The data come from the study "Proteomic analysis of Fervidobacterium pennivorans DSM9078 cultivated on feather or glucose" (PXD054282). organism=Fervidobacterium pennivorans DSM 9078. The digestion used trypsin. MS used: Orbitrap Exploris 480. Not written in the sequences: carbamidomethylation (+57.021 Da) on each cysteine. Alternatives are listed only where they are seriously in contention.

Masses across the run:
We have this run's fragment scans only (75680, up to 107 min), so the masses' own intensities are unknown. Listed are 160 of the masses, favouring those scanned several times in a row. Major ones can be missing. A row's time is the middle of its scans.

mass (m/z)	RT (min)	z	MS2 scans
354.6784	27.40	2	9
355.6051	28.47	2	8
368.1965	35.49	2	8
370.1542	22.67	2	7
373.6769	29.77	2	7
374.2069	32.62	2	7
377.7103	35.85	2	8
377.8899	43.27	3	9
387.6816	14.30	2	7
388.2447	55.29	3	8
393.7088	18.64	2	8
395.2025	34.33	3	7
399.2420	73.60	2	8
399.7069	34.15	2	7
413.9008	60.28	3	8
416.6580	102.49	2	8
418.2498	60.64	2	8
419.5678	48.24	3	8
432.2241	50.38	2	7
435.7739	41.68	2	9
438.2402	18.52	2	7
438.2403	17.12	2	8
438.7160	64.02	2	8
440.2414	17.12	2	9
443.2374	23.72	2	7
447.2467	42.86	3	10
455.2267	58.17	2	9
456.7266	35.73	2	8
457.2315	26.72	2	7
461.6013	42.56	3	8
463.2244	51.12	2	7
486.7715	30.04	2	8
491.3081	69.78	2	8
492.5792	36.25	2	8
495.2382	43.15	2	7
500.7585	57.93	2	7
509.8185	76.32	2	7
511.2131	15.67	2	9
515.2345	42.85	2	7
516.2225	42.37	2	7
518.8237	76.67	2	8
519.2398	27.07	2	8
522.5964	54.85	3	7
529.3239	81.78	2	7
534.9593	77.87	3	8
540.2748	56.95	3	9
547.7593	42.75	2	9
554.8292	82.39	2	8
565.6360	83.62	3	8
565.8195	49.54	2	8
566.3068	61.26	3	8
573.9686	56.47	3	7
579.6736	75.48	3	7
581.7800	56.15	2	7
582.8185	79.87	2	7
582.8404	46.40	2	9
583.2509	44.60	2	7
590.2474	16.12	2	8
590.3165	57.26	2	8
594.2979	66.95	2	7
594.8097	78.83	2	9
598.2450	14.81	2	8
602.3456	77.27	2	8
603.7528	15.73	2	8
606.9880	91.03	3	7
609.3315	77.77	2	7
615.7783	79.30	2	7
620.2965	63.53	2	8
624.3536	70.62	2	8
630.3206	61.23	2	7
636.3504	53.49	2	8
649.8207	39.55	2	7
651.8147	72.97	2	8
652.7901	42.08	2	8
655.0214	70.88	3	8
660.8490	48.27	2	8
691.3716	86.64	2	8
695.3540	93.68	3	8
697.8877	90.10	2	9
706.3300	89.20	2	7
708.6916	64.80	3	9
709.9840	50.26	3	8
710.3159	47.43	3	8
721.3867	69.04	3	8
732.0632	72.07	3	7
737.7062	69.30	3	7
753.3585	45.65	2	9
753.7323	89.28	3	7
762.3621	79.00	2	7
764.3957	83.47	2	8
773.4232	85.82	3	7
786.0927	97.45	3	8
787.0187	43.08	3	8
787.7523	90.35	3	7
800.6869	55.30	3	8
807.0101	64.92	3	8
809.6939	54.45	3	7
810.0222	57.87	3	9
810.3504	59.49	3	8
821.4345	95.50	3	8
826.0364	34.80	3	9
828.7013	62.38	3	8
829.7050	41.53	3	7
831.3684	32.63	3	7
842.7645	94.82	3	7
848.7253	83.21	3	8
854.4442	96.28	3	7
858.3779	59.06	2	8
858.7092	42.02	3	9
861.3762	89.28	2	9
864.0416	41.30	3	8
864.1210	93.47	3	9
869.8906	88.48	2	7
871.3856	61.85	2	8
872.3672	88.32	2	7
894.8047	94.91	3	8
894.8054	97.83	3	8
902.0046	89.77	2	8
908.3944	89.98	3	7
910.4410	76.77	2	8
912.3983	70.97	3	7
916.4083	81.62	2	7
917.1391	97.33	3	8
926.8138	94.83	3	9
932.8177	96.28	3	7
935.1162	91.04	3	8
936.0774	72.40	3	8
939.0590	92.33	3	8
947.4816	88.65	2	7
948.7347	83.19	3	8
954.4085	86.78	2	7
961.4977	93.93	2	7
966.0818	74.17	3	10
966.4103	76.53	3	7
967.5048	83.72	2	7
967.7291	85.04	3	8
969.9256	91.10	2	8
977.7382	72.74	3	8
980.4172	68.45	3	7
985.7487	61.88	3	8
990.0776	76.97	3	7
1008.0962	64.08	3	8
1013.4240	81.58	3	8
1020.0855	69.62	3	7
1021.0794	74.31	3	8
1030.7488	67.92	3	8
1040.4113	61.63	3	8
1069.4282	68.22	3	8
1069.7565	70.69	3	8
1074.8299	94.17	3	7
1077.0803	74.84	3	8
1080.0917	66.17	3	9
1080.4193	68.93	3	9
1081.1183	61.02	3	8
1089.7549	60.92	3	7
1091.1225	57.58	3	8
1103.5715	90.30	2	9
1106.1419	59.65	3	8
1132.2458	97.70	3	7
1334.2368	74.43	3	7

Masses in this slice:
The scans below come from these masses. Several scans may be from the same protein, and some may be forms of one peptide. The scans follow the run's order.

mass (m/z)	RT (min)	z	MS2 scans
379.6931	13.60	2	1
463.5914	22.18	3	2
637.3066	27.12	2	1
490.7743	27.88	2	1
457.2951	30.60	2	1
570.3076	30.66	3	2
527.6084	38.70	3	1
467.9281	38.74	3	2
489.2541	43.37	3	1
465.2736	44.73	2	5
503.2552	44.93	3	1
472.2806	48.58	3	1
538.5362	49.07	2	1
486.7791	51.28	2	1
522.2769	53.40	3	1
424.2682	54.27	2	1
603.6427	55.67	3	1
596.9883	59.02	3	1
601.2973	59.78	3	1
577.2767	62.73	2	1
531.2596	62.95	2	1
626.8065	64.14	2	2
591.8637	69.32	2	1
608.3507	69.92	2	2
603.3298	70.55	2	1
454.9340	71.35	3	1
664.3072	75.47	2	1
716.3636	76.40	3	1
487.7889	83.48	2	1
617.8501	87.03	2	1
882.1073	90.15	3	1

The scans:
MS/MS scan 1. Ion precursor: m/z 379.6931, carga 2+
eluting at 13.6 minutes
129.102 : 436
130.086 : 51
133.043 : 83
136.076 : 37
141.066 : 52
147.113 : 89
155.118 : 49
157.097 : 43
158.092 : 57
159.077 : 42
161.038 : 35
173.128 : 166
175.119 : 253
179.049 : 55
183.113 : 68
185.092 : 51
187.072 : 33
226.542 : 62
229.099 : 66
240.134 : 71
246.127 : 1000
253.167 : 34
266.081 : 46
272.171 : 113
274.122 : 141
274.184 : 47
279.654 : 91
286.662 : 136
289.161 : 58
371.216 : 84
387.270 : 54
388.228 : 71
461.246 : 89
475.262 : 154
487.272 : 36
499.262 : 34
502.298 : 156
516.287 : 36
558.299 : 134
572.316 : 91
What each peak is:
y1: 175.12
y3: 289.16
y4: 388.23
y5: 475.26
y6: 572.32
y6 2+: 286.66
b2: 187.07
y1-NH3: 158.09
a2: 159.08
Candidates:
1) ADPSVGGR, probability 99%

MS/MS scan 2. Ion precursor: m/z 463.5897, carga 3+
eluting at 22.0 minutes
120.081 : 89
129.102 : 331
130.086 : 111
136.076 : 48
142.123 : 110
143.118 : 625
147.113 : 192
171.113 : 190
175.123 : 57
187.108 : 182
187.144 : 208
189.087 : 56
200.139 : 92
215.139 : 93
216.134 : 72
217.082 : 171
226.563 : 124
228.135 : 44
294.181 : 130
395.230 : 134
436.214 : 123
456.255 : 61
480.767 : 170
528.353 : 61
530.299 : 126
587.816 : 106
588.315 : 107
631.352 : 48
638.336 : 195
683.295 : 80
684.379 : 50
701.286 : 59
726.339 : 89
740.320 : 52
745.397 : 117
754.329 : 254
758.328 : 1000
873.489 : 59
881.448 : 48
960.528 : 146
What each peak is:
y1: 147.11
y2: 294.18
y3: 395.23
y5: 631.35
y6: 745.40
y7: 873.49
y8: 960.53
y8 2+: 480.77
y9 2+: 530.30
y10 2+: 587.82
y11 2+: 638.34
b2: 215.14
y1-H2O: 129.10
y1-NH3: 130.09
a2: 187.14
imm F: 120.08
y10 2+ M+1: 588.32
Candidates:
1) ITDVSKNHVTFK, probability 99%

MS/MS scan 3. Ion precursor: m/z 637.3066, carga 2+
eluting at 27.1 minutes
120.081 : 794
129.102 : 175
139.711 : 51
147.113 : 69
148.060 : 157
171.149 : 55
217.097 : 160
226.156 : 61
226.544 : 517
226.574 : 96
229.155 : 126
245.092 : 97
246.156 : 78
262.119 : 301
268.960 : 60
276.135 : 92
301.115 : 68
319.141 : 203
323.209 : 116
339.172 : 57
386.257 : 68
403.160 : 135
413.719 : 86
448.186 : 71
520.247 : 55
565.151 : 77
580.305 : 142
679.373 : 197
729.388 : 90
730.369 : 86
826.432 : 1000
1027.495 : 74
What each peak is:
y1: 148.06
y6: 729.39
y7: 826.43
y7 2+: 413.72
b2: 262.12
b3: 319.14
b4: 448.19
b9: 1027.50
b2-NH3: 245.09
int(PK): 226.16
int(NGE): 301.12
int(PPK): 323.21
imm F: 120.08
Candidates:
1) FNGEPPKEQVE, probability 99%

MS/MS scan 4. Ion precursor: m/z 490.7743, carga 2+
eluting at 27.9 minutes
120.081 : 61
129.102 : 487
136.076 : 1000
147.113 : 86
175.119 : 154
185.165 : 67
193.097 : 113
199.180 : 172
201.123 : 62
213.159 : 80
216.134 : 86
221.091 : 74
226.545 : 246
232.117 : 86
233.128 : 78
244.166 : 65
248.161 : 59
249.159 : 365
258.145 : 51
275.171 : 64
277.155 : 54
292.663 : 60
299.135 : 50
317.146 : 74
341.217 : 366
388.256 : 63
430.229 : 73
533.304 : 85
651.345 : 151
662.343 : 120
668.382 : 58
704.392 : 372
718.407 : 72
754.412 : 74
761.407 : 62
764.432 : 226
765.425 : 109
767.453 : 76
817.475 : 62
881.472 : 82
What each peak is:
y1: 147.11
y2: 275.17
y3: 388.26
y6: 704.39
y7: 817.48
b2: 277.16
y1-H2O: 129.10
y2-NH3: 258.15
a2: 249.16
int(STQ-H2O): 299.14
int(STQ): 317.15
int(LSTQ): 430.23
imm Y: 136.08
Candidates:
1) YLSTQLQK, probability 99%

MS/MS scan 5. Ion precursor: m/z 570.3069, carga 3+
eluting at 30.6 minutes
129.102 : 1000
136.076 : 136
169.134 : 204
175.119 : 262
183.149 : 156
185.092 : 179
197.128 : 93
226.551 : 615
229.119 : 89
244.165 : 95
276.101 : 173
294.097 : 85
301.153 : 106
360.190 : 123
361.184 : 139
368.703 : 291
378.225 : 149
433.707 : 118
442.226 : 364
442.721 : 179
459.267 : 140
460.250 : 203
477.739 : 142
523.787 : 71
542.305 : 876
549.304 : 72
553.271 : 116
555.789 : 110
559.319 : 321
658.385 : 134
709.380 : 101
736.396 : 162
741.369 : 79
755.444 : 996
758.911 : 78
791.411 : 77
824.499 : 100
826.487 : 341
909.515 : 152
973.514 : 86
What each peak is:
y1: 175.12
y3: 361.18
y4: 460.25
y5: 559.32
y6: 658.39
y7: 755.44
y7 2+: 378.23
y8: 826.49
y9: 973.51
y10 2+: 555.79
y13 2+: 741.37
b6: 736.40
b6 2+: 368.70
b7 2+: 442.23
b8 2+: 477.74
y9-CH4SO: 909.52
y10-CH4SO 2+: 523.79
y13-CH4SO 2+: 709.38
b6-NH3 2+: 360.19
b7-NH3 2+: 433.71
int(PV-CO): 169.13
int(PV): 197.13
int(VE): 229.12
Candidates:
1) KVEIEHM[+15.9949]APVVVGER, probability 99%

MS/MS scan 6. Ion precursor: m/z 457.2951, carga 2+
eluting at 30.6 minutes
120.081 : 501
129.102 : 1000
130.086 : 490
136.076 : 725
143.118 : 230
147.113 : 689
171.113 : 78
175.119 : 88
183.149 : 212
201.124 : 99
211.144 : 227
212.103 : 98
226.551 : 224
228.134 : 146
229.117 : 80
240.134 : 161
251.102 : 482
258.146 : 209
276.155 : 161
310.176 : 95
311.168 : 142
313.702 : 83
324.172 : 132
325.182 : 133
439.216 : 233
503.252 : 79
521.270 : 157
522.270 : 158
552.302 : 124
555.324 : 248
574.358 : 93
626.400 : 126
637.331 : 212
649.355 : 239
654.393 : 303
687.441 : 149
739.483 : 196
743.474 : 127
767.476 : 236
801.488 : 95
What each peak is:
y1: 147.11
b6: 555.32
b7: 654.39
b8: 767.48
y1-H2O: 129.10
y1-NH3: 130.09
a7: 626.40
a8: 739.48
Candidates:
1) KGSKGPVIK, probability 40%
2) VERVAVLK, probability 25%

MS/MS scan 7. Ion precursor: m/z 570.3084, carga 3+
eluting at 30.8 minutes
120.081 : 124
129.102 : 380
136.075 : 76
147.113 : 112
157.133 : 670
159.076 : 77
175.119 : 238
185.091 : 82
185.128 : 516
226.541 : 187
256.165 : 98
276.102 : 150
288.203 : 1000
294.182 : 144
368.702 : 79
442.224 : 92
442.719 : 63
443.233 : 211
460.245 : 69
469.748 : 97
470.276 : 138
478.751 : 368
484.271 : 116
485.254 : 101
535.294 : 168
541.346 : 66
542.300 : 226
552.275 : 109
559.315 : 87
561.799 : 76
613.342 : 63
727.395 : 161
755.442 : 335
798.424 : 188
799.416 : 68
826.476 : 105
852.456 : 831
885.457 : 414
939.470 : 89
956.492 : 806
Same precursor as scan 5 and at about the same time. Shared peaks include that scan's b6 2+, b7 2+, y1, y4, y5, y7 and y8.
What each peak is:
y1: 175.12
y4: 460.25
y5: 559.32
y7: 755.44
y8: 826.48
b6 2+: 368.70
b7 2+: 442.22
y4-NH3: 443.23
y5-NH3: 542.30
y9-NH3: 956.49
y9-NH3 2+: 478.75
int(VVG): 256.17
Candidates:
1) KVEIEHM[+15.9949]APVVVGER, probability 70%

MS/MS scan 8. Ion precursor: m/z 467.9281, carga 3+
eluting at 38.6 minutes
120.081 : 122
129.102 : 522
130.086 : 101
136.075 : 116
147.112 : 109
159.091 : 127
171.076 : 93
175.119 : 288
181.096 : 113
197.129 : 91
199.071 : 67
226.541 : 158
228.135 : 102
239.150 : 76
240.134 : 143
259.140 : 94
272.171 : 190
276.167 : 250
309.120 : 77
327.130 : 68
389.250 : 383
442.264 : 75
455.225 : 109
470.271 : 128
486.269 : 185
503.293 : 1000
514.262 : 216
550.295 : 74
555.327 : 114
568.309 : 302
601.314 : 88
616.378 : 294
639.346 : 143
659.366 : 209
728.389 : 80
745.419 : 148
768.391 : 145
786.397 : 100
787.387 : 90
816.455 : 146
What each peak is:
y1: 175.12
y2: 276.17
y3: 389.25
y4: 503.29
y5: 616.38
y6: 745.42
y7: 816.46
b7: 786.40
y2-NH3: 259.14
y4-NH3: 486.27
y6-NH3: 728.39
b2-H2O: 199.07
b3-H2O: 327.13
b4-H2O: 455.23
b5-H2O: 568.31
b6-H2O: 639.35
b7-H2O: 768.39
int(IN): 228.14
int(KIAE): 442.26
Candidates:
1) ESQKIAEINLTR, probability 99%

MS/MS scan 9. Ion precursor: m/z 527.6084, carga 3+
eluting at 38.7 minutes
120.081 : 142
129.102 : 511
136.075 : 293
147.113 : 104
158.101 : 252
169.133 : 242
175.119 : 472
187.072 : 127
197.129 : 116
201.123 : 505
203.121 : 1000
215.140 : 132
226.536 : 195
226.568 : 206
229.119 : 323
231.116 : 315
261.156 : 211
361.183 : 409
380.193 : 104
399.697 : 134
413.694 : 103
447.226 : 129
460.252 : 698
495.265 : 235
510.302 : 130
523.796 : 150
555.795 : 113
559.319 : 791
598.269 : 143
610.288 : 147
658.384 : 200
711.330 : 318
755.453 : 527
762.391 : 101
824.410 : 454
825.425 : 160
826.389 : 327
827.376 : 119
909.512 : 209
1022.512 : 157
Compared with scan 5, the neutral mass is about 128.10 Da lighter. Recurring here: scan 5's y1, y3, y4, y5, y6, y7 and y10 2+. Shifted by that mass, divided by the ion's charge: scan 5's b8 2+ to 413.69 (b7 2+ here).
What each peak is:
y1: 175.12
y3: 361.18
y4: 460.25
y5: 559.32
y6: 658.38
y7: 755.45
y10 2+: 555.80
b2: 229.12
b7: 826.39
b7 2+: 413.69
b9: 1022.51
y10-CH4SO 2+: 523.80
a2: 201.12
int(PV-CO): 169.13
int(GE): 187.07
int(PV): 197.13
int(IEH): 380.19
Candidates:
1) VEIEHM[+15.9949]APVVVGER, probability 99%

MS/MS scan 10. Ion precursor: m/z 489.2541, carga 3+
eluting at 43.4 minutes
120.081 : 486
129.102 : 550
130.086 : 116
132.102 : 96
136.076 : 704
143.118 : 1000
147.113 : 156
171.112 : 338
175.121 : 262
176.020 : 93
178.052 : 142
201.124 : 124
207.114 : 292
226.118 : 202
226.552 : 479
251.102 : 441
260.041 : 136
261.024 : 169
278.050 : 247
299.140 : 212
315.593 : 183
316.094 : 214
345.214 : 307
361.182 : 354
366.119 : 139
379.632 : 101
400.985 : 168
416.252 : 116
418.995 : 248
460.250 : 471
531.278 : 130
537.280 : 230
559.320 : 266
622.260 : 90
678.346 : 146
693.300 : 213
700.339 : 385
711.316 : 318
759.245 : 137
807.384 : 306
Against scan 9, this peptide measures about 115.06 Da lighter. Shared peaks include scan 9's y1, y3, y4 and y5. Moved by the same mass: that scan's b7 to 711.32 (b6 here).
What each peak is:
y1: 175.12
y3: 361.18
y4: 460.25
y5: 559.32
b6: 711.32
b5-H2O: 622.26
b6-H2O: 693.30
Candidates:
1) EIEHMAPVVVGER, probability 90%

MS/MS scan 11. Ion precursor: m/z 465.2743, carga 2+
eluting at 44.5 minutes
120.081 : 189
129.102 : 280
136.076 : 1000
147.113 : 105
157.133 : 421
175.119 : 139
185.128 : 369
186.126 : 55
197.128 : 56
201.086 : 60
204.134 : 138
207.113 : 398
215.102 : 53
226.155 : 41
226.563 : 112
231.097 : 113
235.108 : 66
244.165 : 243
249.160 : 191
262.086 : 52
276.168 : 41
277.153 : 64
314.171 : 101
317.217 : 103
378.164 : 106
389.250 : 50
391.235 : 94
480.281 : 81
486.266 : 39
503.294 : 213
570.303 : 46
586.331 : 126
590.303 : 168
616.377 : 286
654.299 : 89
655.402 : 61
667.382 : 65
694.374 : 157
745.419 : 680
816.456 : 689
Compared with scan 8, this peptide measures about 472.23 Da lighter. Recurring here: that scan's y1, y2, y3, y4, y5, y6 and y7. Moved by the same mass: that scan's b7 to 314.17 (b3 here).
What each peak is:
y1: 175.12
y2: 276.17
y3: 389.25
y4: 503.29
y5: 616.38
y6: 745.42
y7: 816.46
b2: 185.13
b3: 314.17
y4-NH3: 486.27
a2: 157.13
int(AE): 201.09
Candidates:
1) IAEINLTR, probability 99%

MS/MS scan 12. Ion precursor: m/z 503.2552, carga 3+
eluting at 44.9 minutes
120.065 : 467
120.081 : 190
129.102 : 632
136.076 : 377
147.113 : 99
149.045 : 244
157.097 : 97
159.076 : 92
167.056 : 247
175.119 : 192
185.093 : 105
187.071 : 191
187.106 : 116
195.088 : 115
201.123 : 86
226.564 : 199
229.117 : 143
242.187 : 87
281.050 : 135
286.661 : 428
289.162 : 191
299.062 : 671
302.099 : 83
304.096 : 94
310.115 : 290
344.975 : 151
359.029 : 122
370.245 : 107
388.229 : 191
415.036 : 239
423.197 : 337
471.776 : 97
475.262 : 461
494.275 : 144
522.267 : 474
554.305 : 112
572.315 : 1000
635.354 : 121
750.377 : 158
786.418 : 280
Against scan 1, this peptide measures about 749.37 Da heavier. Shared peaks include that scan's y1, y3, y4, y5, y6 and y6 2+.
What each peak is:
y1: 175.12
y3: 289.16
y4: 388.23
y5: 475.26
y6: 572.32
y6 2+: 286.66
b2: 195.09
b3: 310.12
b4: 423.20
b5: 522.27
b6: 635.35
b7: 750.38
y6-H2O: 554.31
a5: 494.28
int(VG-CO): 129.10
int(VG): 157.10
int(DA-CO): 159.08
int(PS): 185.09
int(DA): 187.07
int(SV): 187.11
int(DL-CO): 201.12
int(DL): 229.12
int(DAD): 302.10
Candidates:
1) GHDLVIDADPSVGGR, probability 99%

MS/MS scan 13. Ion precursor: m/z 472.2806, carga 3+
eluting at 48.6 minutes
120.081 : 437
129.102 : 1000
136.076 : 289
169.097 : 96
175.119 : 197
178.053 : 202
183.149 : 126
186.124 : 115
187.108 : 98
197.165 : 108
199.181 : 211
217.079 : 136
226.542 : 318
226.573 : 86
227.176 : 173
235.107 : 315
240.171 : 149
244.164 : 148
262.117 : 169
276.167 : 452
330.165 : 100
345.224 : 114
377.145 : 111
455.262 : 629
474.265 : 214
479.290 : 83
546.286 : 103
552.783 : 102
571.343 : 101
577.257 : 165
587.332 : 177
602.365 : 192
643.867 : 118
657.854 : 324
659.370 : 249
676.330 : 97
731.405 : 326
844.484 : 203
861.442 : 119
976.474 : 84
What each peak is:
y1: 175.12
y3: 345.22
y4: 474.27
y5: 602.37
y6: 731.41
y7: 844.48
y8 2+: 479.29
y10 2+: 587.33
y11 2+: 643.87
b5: 571.34
int(LSE): 330.17
Candidates:
1) KLSEIIEKEIGR, probability 99%

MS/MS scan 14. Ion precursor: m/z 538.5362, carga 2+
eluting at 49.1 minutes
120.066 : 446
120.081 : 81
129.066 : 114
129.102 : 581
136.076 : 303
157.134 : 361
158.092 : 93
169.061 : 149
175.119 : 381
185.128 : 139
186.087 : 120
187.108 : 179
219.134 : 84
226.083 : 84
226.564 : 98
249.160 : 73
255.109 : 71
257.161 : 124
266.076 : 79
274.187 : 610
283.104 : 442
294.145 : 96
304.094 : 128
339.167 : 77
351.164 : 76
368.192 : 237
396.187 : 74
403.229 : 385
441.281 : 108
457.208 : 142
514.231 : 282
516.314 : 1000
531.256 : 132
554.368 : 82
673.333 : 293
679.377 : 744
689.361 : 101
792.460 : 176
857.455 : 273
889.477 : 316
What each peak is: -
Candidates: unknown

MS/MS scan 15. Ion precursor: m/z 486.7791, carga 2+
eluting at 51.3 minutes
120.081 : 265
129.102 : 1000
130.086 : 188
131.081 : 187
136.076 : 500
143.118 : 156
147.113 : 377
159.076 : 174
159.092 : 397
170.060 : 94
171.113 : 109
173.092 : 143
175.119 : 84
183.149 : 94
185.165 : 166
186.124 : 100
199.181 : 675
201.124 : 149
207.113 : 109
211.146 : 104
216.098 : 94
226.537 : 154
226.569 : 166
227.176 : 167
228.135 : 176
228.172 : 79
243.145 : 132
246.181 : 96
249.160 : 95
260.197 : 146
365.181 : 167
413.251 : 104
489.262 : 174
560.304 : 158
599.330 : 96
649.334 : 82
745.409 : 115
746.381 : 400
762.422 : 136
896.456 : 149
What each peak is:
y5: 489.26
y6: 560.30
y7: 746.38
b2: 227.18
b3: 413.25
y7-NH3 2+: 365.18
a2: 199.18
int(GGK): 243.15
imm W: 159.09
Candidates:
1) IIWAGGKVE, probability 50%

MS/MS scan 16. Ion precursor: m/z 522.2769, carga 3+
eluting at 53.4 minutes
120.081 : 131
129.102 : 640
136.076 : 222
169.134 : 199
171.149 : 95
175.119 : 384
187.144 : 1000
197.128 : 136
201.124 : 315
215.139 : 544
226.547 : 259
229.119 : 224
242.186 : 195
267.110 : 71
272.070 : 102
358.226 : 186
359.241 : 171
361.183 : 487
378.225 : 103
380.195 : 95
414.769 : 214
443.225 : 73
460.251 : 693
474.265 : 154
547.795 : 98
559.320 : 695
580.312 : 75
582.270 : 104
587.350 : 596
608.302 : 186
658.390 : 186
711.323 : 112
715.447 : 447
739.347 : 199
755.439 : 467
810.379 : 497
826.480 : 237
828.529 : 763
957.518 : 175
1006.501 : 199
Relative to scan 9, the neutral mass is about 15.99 Da lighter. The peaks in common include that scan's b2, y1, y3, y4, y5, y6 and y7. Shifted by that mass, divided by the ion's charge: that scan's b7 to 810.38, b9 to 1006.50, y10 2+ to 547.80.
What each peak is:
y1: 175.12
y3: 361.18
y4: 460.25
y5: 559.32
y6: 658.39
y7: 755.44
y7 2+: 378.23
y8: 826.48
y9: 957.52
y10 2+: 547.80
b2: 229.12
b5: 608.30
b6: 739.35
b7: 810.38
b9: 1006.50
y4-NH3: 443.23
a2: 201.12
a5: 580.31
int(PV-CO): 169.13
int(PV): 197.13
int(EH): 267.11
int(IEH): 380.20
Candidates:
1) VEIEHMAPVVVGER, probability 99%
Likely interfering peptide: TILKLDLAR, charge 2, m/z 521.83; its peaks: b2 215.14, y3 359.24, y4 474.27, y5 587.35, y6 715.45, y7 828.53

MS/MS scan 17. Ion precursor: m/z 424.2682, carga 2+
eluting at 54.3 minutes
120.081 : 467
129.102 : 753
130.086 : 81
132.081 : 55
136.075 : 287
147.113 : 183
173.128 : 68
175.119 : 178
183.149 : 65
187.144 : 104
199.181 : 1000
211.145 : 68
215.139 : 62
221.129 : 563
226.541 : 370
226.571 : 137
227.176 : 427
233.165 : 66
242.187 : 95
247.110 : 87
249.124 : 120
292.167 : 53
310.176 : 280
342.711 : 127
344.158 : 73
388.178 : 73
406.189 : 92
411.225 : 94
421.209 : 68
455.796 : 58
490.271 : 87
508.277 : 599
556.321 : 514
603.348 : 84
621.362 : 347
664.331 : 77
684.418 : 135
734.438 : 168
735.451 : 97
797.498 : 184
What each peak is:
y1: 147.11
y5: 621.36
y6: 734.44
b2: 227.18
y1-H2O: 129.10
y1-NH3: 130.09
y5-H2O: 603.35
a2: 199.18
imm Y: 136.08
Candidates:
1) IIYLTPK, probability 30%

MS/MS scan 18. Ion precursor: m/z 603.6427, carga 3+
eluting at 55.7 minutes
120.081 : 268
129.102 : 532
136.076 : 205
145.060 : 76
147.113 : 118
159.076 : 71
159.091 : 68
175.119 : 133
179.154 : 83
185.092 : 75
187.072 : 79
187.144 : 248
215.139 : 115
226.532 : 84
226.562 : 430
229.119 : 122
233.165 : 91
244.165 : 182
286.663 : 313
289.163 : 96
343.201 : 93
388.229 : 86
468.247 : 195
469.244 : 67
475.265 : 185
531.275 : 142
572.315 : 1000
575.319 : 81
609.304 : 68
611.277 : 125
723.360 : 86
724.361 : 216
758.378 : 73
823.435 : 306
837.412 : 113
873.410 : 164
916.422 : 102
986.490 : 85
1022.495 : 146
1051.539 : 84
Relative to scan 12, the neutral mass is about 301.16 Da heavier. The peaks in common include scan 12's y1, y3, y4, y5, y6 and y6 2+. Shifted by that mass: that scan's b3 to 611.28 (b6 here), b4 to 724.36 (b7 here), b5 to 823.44 (b8 here), b7 to 1051.54 (b10 here).
What each peak is:
y1: 175.12
y3: 289.16
y4: 388.23
y5: 475.27
y6: 572.32
y6 2+: 286.66
y8: 758.38
y9: 873.41
y10: 986.49
b2: 215.14
b6: 611.28
b7: 724.36
b8: 823.44
b10: 1051.54
a2: 187.14
int(SG): 145.06
int(DA-CO): 159.08
int(PS): 185.09
int(DA): 187.07
int(DL): 229.12
Candidates:
1) TLSGHDLVIDADPSVGGR, probability 99%

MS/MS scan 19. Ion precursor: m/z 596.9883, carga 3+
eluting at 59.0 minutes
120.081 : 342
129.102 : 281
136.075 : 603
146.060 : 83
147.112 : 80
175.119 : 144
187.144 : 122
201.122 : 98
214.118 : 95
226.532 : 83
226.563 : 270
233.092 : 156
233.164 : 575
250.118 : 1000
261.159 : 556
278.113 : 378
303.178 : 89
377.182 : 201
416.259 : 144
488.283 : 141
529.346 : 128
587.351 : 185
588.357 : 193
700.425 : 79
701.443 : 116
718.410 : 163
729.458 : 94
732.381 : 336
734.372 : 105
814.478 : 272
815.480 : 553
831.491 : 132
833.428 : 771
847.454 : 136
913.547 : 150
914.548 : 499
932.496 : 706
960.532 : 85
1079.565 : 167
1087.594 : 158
What each peak is: -
Candidates: unassigned
Several fragments fit a peptide of similar m/z: NYVNIVNNLK, charge 2, m/z 595.83; its peaks: y1 147.11, b2 278.11, b3 377.18, y4 488.28, y5 587.35, y7 814.48, y8 913.55

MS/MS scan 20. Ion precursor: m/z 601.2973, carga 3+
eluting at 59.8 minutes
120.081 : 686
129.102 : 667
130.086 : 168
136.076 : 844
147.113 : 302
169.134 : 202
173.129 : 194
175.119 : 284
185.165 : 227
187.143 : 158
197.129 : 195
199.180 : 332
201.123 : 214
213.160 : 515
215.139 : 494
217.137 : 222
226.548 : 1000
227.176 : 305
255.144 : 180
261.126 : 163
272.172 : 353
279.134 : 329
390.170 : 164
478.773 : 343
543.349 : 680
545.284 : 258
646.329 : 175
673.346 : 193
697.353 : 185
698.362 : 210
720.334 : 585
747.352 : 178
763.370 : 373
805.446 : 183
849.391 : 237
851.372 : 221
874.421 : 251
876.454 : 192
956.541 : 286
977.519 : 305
What each peak is:
y1: 147.11
y5: 543.35
y7: 805.45
y1-H2O: 129.10
y1-NH3: 130.09
b7-H2O: 720.33
b8-H2O: 851.37
a2: 215.14
imm F: 120.08
Candidates:
1) ELTEHAGMQFDPSIVK, probability 60%

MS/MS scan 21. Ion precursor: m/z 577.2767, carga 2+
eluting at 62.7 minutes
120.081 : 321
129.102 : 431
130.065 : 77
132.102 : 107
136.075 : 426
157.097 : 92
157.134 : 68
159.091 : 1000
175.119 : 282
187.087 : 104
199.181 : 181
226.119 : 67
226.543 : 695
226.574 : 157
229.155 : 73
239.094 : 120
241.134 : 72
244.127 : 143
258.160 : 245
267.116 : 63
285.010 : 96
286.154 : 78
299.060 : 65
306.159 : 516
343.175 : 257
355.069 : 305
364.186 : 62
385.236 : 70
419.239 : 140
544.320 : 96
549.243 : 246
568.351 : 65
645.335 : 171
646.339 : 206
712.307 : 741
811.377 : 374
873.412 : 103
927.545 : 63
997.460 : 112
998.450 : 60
What each peak is:
y1: 175.12
y2: 306.16
y5: 549.24
y6: 712.31
y7: 811.38
y8: 997.46
b2: 157.10
b3: 343.18
a2: 129.10
int(VW-CO): 258.16
int(VW): 286.15
imm Y: 136.08
imm W: 159.09
Candidates:
1) GVWVYGADMR, probability 99%

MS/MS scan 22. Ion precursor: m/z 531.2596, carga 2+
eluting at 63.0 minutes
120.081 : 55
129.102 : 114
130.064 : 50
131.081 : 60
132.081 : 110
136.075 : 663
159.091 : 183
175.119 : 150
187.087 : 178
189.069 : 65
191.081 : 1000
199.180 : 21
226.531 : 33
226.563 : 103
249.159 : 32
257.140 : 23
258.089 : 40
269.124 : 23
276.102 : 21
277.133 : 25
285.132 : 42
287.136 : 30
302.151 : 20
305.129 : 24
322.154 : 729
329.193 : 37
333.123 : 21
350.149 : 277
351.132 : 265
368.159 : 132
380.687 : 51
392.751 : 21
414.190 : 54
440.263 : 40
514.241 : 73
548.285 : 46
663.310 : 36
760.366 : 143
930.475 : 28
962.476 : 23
What each peak is:
y1: 175.12
y4: 548.29
y5: 663.31
y6: 760.37
y6 2+: 380.69
y8: 930.48
b2: 189.07
b3: 302.15
b5: 514.24
Candidates:
1) MGLPDEMIR, probability 90%

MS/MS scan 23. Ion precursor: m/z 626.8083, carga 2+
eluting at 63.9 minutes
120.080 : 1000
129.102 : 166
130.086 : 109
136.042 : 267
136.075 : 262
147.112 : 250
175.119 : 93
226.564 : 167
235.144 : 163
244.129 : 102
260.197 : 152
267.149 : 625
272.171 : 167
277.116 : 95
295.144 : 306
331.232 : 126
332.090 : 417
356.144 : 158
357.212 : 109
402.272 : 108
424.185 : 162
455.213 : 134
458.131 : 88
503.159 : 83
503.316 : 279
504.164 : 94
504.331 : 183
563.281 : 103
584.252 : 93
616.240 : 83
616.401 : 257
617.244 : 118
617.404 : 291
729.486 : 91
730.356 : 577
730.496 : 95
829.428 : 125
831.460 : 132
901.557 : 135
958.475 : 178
What each peak is:
y1: 147.11
y6: 730.36
y7: 829.43
y8: 958.48
b2: 295.14
b3: 424.19
y1-H2O: 129.10
y1-NH3: 130.09
y3-H2O: 357.21
a2: 267.15
int(FE): 277.12
int(PEE): 356.14
int(EVPE): 455.21
int(PEEVE): 584.25
imm F: 120.08
Candidates:
1) FFEVPEEVEK, probability 90%

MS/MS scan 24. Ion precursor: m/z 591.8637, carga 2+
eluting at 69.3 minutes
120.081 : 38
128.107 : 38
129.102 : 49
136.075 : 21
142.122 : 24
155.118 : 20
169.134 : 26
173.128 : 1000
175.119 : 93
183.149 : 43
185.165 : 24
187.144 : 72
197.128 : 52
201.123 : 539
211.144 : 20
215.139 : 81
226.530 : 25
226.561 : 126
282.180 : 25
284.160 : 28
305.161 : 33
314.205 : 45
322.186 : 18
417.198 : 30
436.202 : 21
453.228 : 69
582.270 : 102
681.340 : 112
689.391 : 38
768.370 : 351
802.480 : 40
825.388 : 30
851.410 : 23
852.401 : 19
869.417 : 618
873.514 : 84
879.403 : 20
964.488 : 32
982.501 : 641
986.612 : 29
What each peak is:
y1: 175.12
y6: 689.39
y7: 802.48
y8: 873.51
y9: 986.61
b2: 197.13
a2: 169.13
Candidates:
1) VPIAITVNLSR, probability 90%
Likely interfering peptide: TVITSVEMFR, charge 2, m/z 591.81; its peaks: b2 201.12, b3 314.21, y2 322.19, y3 453.23, y4 582.27, y5 681.34, y6 768.37, y7 869.42, y8 982.50

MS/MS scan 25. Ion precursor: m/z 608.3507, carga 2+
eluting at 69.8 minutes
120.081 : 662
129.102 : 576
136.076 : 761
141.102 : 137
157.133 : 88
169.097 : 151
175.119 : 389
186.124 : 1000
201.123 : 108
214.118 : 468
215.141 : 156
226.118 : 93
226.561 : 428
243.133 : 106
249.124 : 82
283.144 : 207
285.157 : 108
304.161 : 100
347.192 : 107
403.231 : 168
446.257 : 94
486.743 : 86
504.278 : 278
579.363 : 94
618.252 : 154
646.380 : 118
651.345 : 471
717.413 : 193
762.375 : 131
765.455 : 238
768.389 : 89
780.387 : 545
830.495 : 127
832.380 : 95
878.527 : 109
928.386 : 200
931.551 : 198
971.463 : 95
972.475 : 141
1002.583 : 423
What each peak is:
y3: 347.19
y4: 446.26
y6: 646.38
y7: 717.41
y8: 830.50
y9: 931.55
y10: 1002.58
b2: 214.12
b3: 285.16
y1-H2O: 129.10
a2: 186.12
Candidates:
1) NVATLASLVAEK, probability 99%
Likely interfering peptide: YFKDMQDIEFTVER, charge 3, m/z 607.62; its peaks: y1 175.12, y2 304.16, y3 403.23, y4 504.28, y5 651.35, y6 780.39, b7 928.39

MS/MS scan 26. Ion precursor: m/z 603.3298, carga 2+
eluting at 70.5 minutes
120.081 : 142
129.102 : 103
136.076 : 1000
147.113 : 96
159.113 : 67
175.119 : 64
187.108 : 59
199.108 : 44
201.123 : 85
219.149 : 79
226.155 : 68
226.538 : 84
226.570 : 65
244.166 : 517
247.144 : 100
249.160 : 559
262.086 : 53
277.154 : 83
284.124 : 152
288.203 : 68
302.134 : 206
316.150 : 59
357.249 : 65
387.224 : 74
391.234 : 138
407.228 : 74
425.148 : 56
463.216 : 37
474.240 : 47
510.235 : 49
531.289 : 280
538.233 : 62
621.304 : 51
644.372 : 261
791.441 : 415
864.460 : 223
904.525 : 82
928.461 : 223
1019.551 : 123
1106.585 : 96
What each peak is:
y1: 175.12
y2: 288.20
y5: 531.29
y6: 644.37
y7: 791.44
y8: 904.53
y9: 1019.55
y10: 1106.59
b2: 187.11
b3: 302.13
b3-H2O: 284.12
a2: 159.11
int(SDI): 316.15
int(SDIF): 463.22
imm F: 120.08
Candidates:
1) VSDIFIGGELR, probability 99%

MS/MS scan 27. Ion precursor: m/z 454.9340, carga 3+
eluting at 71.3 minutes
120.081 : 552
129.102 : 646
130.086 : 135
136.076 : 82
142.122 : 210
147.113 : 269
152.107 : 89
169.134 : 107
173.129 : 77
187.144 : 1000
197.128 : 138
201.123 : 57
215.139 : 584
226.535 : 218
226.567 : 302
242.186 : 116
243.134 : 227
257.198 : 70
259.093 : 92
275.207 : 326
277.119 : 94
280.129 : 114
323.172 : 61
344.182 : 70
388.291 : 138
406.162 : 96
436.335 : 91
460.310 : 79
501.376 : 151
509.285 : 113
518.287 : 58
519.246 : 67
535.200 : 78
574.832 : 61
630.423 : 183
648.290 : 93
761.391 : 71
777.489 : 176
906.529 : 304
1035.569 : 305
What each peak is:
y1: 147.11
y2: 275.21
y3: 388.29
y4: 501.38
y5: 630.42
y6: 777.49
y7: 906.53
y8: 1035.57
y8 2+: 518.29
y9 2+: 574.83
b2: 215.14
y1-H2O: 129.10
y1-NH3: 130.09
y2-H2O: 257.20
y8-H2O 2+: 509.29
b2-H2O: 197.13
a2: 187.14
int(IK): 242.19
int(LE): 243.13
int(EE): 259.09
int(EF): 277.12
int(TLE): 344.18
int(EEF): 406.16
int(LEEF): 519.25
int(EEFE): 535.20
imm F: 120.08
Candidates:
1) LTLEEFEIIKK, probability 99%

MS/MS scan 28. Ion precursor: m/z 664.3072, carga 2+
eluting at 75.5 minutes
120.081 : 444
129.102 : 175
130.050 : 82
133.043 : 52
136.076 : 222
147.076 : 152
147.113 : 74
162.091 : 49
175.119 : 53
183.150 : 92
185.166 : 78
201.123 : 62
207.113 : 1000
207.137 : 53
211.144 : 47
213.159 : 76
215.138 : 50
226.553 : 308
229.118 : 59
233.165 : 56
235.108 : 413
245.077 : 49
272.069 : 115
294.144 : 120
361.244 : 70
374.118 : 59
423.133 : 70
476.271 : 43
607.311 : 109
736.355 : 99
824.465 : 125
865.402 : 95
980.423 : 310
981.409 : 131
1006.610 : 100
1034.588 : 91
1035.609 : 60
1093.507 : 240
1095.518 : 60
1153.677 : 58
What each peak is:
y1: 147.11
y3: 361.24
y4: 476.27
y5: 607.31
y6: 736.36
y7: 865.40
y8: 980.42
y9: 1093.51
b2: 235.11
y1-H2O: 129.10
a2: 207.11
int(LD-CO): 201.12
int(TI): 215.14
int(LD): 229.12
int(DE): 245.08
int(DEE): 374.12
imm F: 120.08
Candidates:
1) SFLDEEMDTIK, probability 99%

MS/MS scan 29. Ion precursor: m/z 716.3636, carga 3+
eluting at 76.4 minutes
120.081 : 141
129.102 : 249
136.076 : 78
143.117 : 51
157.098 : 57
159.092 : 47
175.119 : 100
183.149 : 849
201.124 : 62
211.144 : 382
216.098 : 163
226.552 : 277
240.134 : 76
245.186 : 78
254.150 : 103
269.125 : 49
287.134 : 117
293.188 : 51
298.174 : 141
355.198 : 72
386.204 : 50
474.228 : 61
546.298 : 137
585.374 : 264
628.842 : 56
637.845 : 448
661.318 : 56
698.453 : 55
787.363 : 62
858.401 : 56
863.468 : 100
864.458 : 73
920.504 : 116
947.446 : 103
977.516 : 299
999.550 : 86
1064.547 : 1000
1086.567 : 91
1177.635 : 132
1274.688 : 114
What each peak is:
y1: 175.12
y5: 585.37
y5 2+: 293.19
y6: 698.45
y9: 999.55
y10: 1086.57
y12 2+: 628.84
imm Y: 136.08
imm W: 159.09
Candidates:
1) WDGKGYPSGLSGEDIPLISR, probability 90%

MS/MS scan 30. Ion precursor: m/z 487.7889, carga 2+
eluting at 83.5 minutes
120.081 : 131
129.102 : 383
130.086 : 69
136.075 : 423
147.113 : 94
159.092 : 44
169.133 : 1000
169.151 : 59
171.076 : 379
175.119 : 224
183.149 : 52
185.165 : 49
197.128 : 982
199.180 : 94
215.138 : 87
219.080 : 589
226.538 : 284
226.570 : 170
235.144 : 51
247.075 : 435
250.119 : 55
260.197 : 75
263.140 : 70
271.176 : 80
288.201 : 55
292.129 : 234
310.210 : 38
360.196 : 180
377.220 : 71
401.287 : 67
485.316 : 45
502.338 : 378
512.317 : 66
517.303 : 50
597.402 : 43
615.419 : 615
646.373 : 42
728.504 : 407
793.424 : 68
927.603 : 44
What each peak is:
y1: 175.12
y2: 288.20
y3: 401.29
y4: 502.34
y5: 615.42
y6: 728.50
b2: 247.08
y2-NH3: 271.18
y5-H2O: 597.40
a2: 219.08
Candidates:
1) DMILTIIR, probability 99%

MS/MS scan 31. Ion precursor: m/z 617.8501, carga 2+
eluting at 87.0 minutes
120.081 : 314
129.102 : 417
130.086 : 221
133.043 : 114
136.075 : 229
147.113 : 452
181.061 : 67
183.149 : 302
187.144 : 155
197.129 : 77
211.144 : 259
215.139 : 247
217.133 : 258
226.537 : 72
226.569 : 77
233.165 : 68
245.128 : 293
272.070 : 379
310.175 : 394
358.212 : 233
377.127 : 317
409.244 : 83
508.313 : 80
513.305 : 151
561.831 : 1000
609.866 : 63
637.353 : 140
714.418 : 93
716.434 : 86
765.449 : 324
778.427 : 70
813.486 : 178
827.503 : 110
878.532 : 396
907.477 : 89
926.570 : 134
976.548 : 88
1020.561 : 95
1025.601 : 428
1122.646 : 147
Compared with scan 27, this peptide measures about 128.09 Da lighter. Recurring here: scan 27's b2 and y1. Moved by the same mass: scan 27's y7 to 778.43 (y6 here), y8 to 907.48 (y7 here).
What each peak is:
y1: 147.11
y6: 778.43
y7: 907.48
y8: 1020.56
b2: 215.14
y1-H2O: 129.10
y1-NH3: 130.09
b2-H2O: 197.13
a2: 187.14
imm F: 120.08
Candidates:
1) LTLEEFEIIK, probability 90%

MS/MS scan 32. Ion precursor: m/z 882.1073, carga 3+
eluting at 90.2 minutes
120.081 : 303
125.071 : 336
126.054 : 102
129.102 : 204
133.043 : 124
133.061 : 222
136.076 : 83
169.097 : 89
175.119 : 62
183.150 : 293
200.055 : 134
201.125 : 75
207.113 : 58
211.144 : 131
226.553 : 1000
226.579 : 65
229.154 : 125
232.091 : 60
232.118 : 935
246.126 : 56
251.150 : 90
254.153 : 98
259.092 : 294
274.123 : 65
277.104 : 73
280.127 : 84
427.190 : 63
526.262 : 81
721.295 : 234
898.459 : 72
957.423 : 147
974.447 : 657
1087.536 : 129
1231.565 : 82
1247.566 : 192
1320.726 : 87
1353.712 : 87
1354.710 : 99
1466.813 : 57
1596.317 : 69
What each peak is: -
Candidates: no confident match

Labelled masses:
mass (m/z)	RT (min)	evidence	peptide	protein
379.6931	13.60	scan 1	ADPSVGGR	Redox protein, regulator of disulfide bond formation (H9UCN1)
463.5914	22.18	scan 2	ITDVSKNHVTFK	Thioesterase (H9UAJ8)
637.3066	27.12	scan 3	FNGEPPKEQVE	Redox protein, regulator of disulfide bond formation (H9UCN1)
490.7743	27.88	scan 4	YLSTQLQK	Domain HDIG-containing protein (H9UDS3)
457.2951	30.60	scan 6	KGSKGPVIK (only a guess)	-
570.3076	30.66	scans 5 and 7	KVEIEHM[+15.9949]APVVVGER	Thioesterase (H9UAJ8)
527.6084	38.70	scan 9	VEIEHM[+15.9949]APVVVGER	Thioesterase (H9UAJ8)
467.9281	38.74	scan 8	ESQKIAEINLTR	Thioesterase (H9UAJ8)
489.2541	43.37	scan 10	EIEHMAPVVVGER	Thioesterase (H9UAJ8)
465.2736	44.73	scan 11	IAEINLTR	Thioesterase (H9UAJ8)
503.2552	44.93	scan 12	GHDLVIDADPSVGGR	Redox protein, regulator of disulfide bond formation (H9UCN1)
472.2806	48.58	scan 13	KLSEIIEKEIGR	ybeY
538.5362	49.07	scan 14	no label	-
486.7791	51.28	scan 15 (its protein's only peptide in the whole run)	IIWAGGKVE (uncertain)	YvlB/LiaX N-terminal domain-containing protein (H9UAF3), if the peptide is right (rests on one peptide)
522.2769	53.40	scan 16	VEIEHMAPVVVGER	Thioesterase (H9UAJ8)
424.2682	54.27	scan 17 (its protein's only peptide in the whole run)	IIYLTPK (only a guess)	Sporulation stage II protein D amidase enhancer LytB N-terminal domain-containing protein (A0A172T1V9), if the peptide is right (rests on one peptide)
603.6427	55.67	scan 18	TLSGHDLVIDADPSVGGR	Redox protein, regulator of disulfide bond formation (H9UCN1)
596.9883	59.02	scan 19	no label	-
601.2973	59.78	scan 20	ELTEHAGMQFDPSIVK (uncertain)	Domain HDIG-containing protein (H9UDS3), if the peptide is right
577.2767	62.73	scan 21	GVWVYGADMR	rRNA methylase, putative, group 3 (H9UCW7)
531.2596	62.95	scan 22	MGLPDEMIR	Domain HDIG-containing protein (H9UDS3)
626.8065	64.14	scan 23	FFEVPEEVEK	ybeY
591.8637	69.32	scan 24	VPIAITVNLSR	rRNA methylase, putative, group 3 (H9UCW7)
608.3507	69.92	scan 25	NVATLASLVAEK	Domain HDIG-containing protein (H9UDS3)
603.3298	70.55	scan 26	VSDIFIGGELR	Domain HDIG-containing protein (H9UDS3)
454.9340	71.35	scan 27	LTLEEFEIIKK	Domain HDIG-containing protein (H9UDS3)
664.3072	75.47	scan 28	SFLDEEMDTIK	Domain HDIG-containing protein (H9UDS3)
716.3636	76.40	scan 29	WDGKGYPSGLSGEDIPLISR	Domain HDIG-containing protein (H9UDS3)
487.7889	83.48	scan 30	DMILTIIR	Domain HDIG-containing protein (H9UDS3)
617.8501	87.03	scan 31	LTLEEFEIIK	Domain HDIG-containing protein (H9UDS3)
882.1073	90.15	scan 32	no label	-

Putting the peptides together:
- Scans 1, 3, 12 and 18: 4 peptides of Redox protein, regulator of disulfide bond formation (Ferpe_1181, H9UCN1). These scans cover residues 18-35 and 100-110 of its 141 residues.
- Scans 2, 5, 8, 9, 10, 11 and 16: 6 peptides of Thioesterase (Ferpe_0401, H9UAJ8). These scans cover residues 67-81, 88-99 and 105-116 of its 132 residues. Scan 7 may belong here too.
- Scans 4, 22, 25, 26, 27, 28, 29, 30 and 31: 9 peptides of Domain HDIG-containing protein (Ferpe_1607, H9UDS3). These scans cover residues 34-41, 144-154, 164-174, 199-206, 221-241, 268-278 and 307-326 of its 382 residues. Scan 20 may belong here too.
- Scans 13 and 23: 2 peptides of Endoribonuclease YbeY (ybeY, H9UCG0). These scans cover residues 7-16 and 24-35 of its 156 residues.
- Scans 21 and 24: 2 peptides of rRNA methylase, putative, group 3 (Ferpe_1280, H9UCW7). These scans cover residues 139-149 and 158-167 of its 235 residues.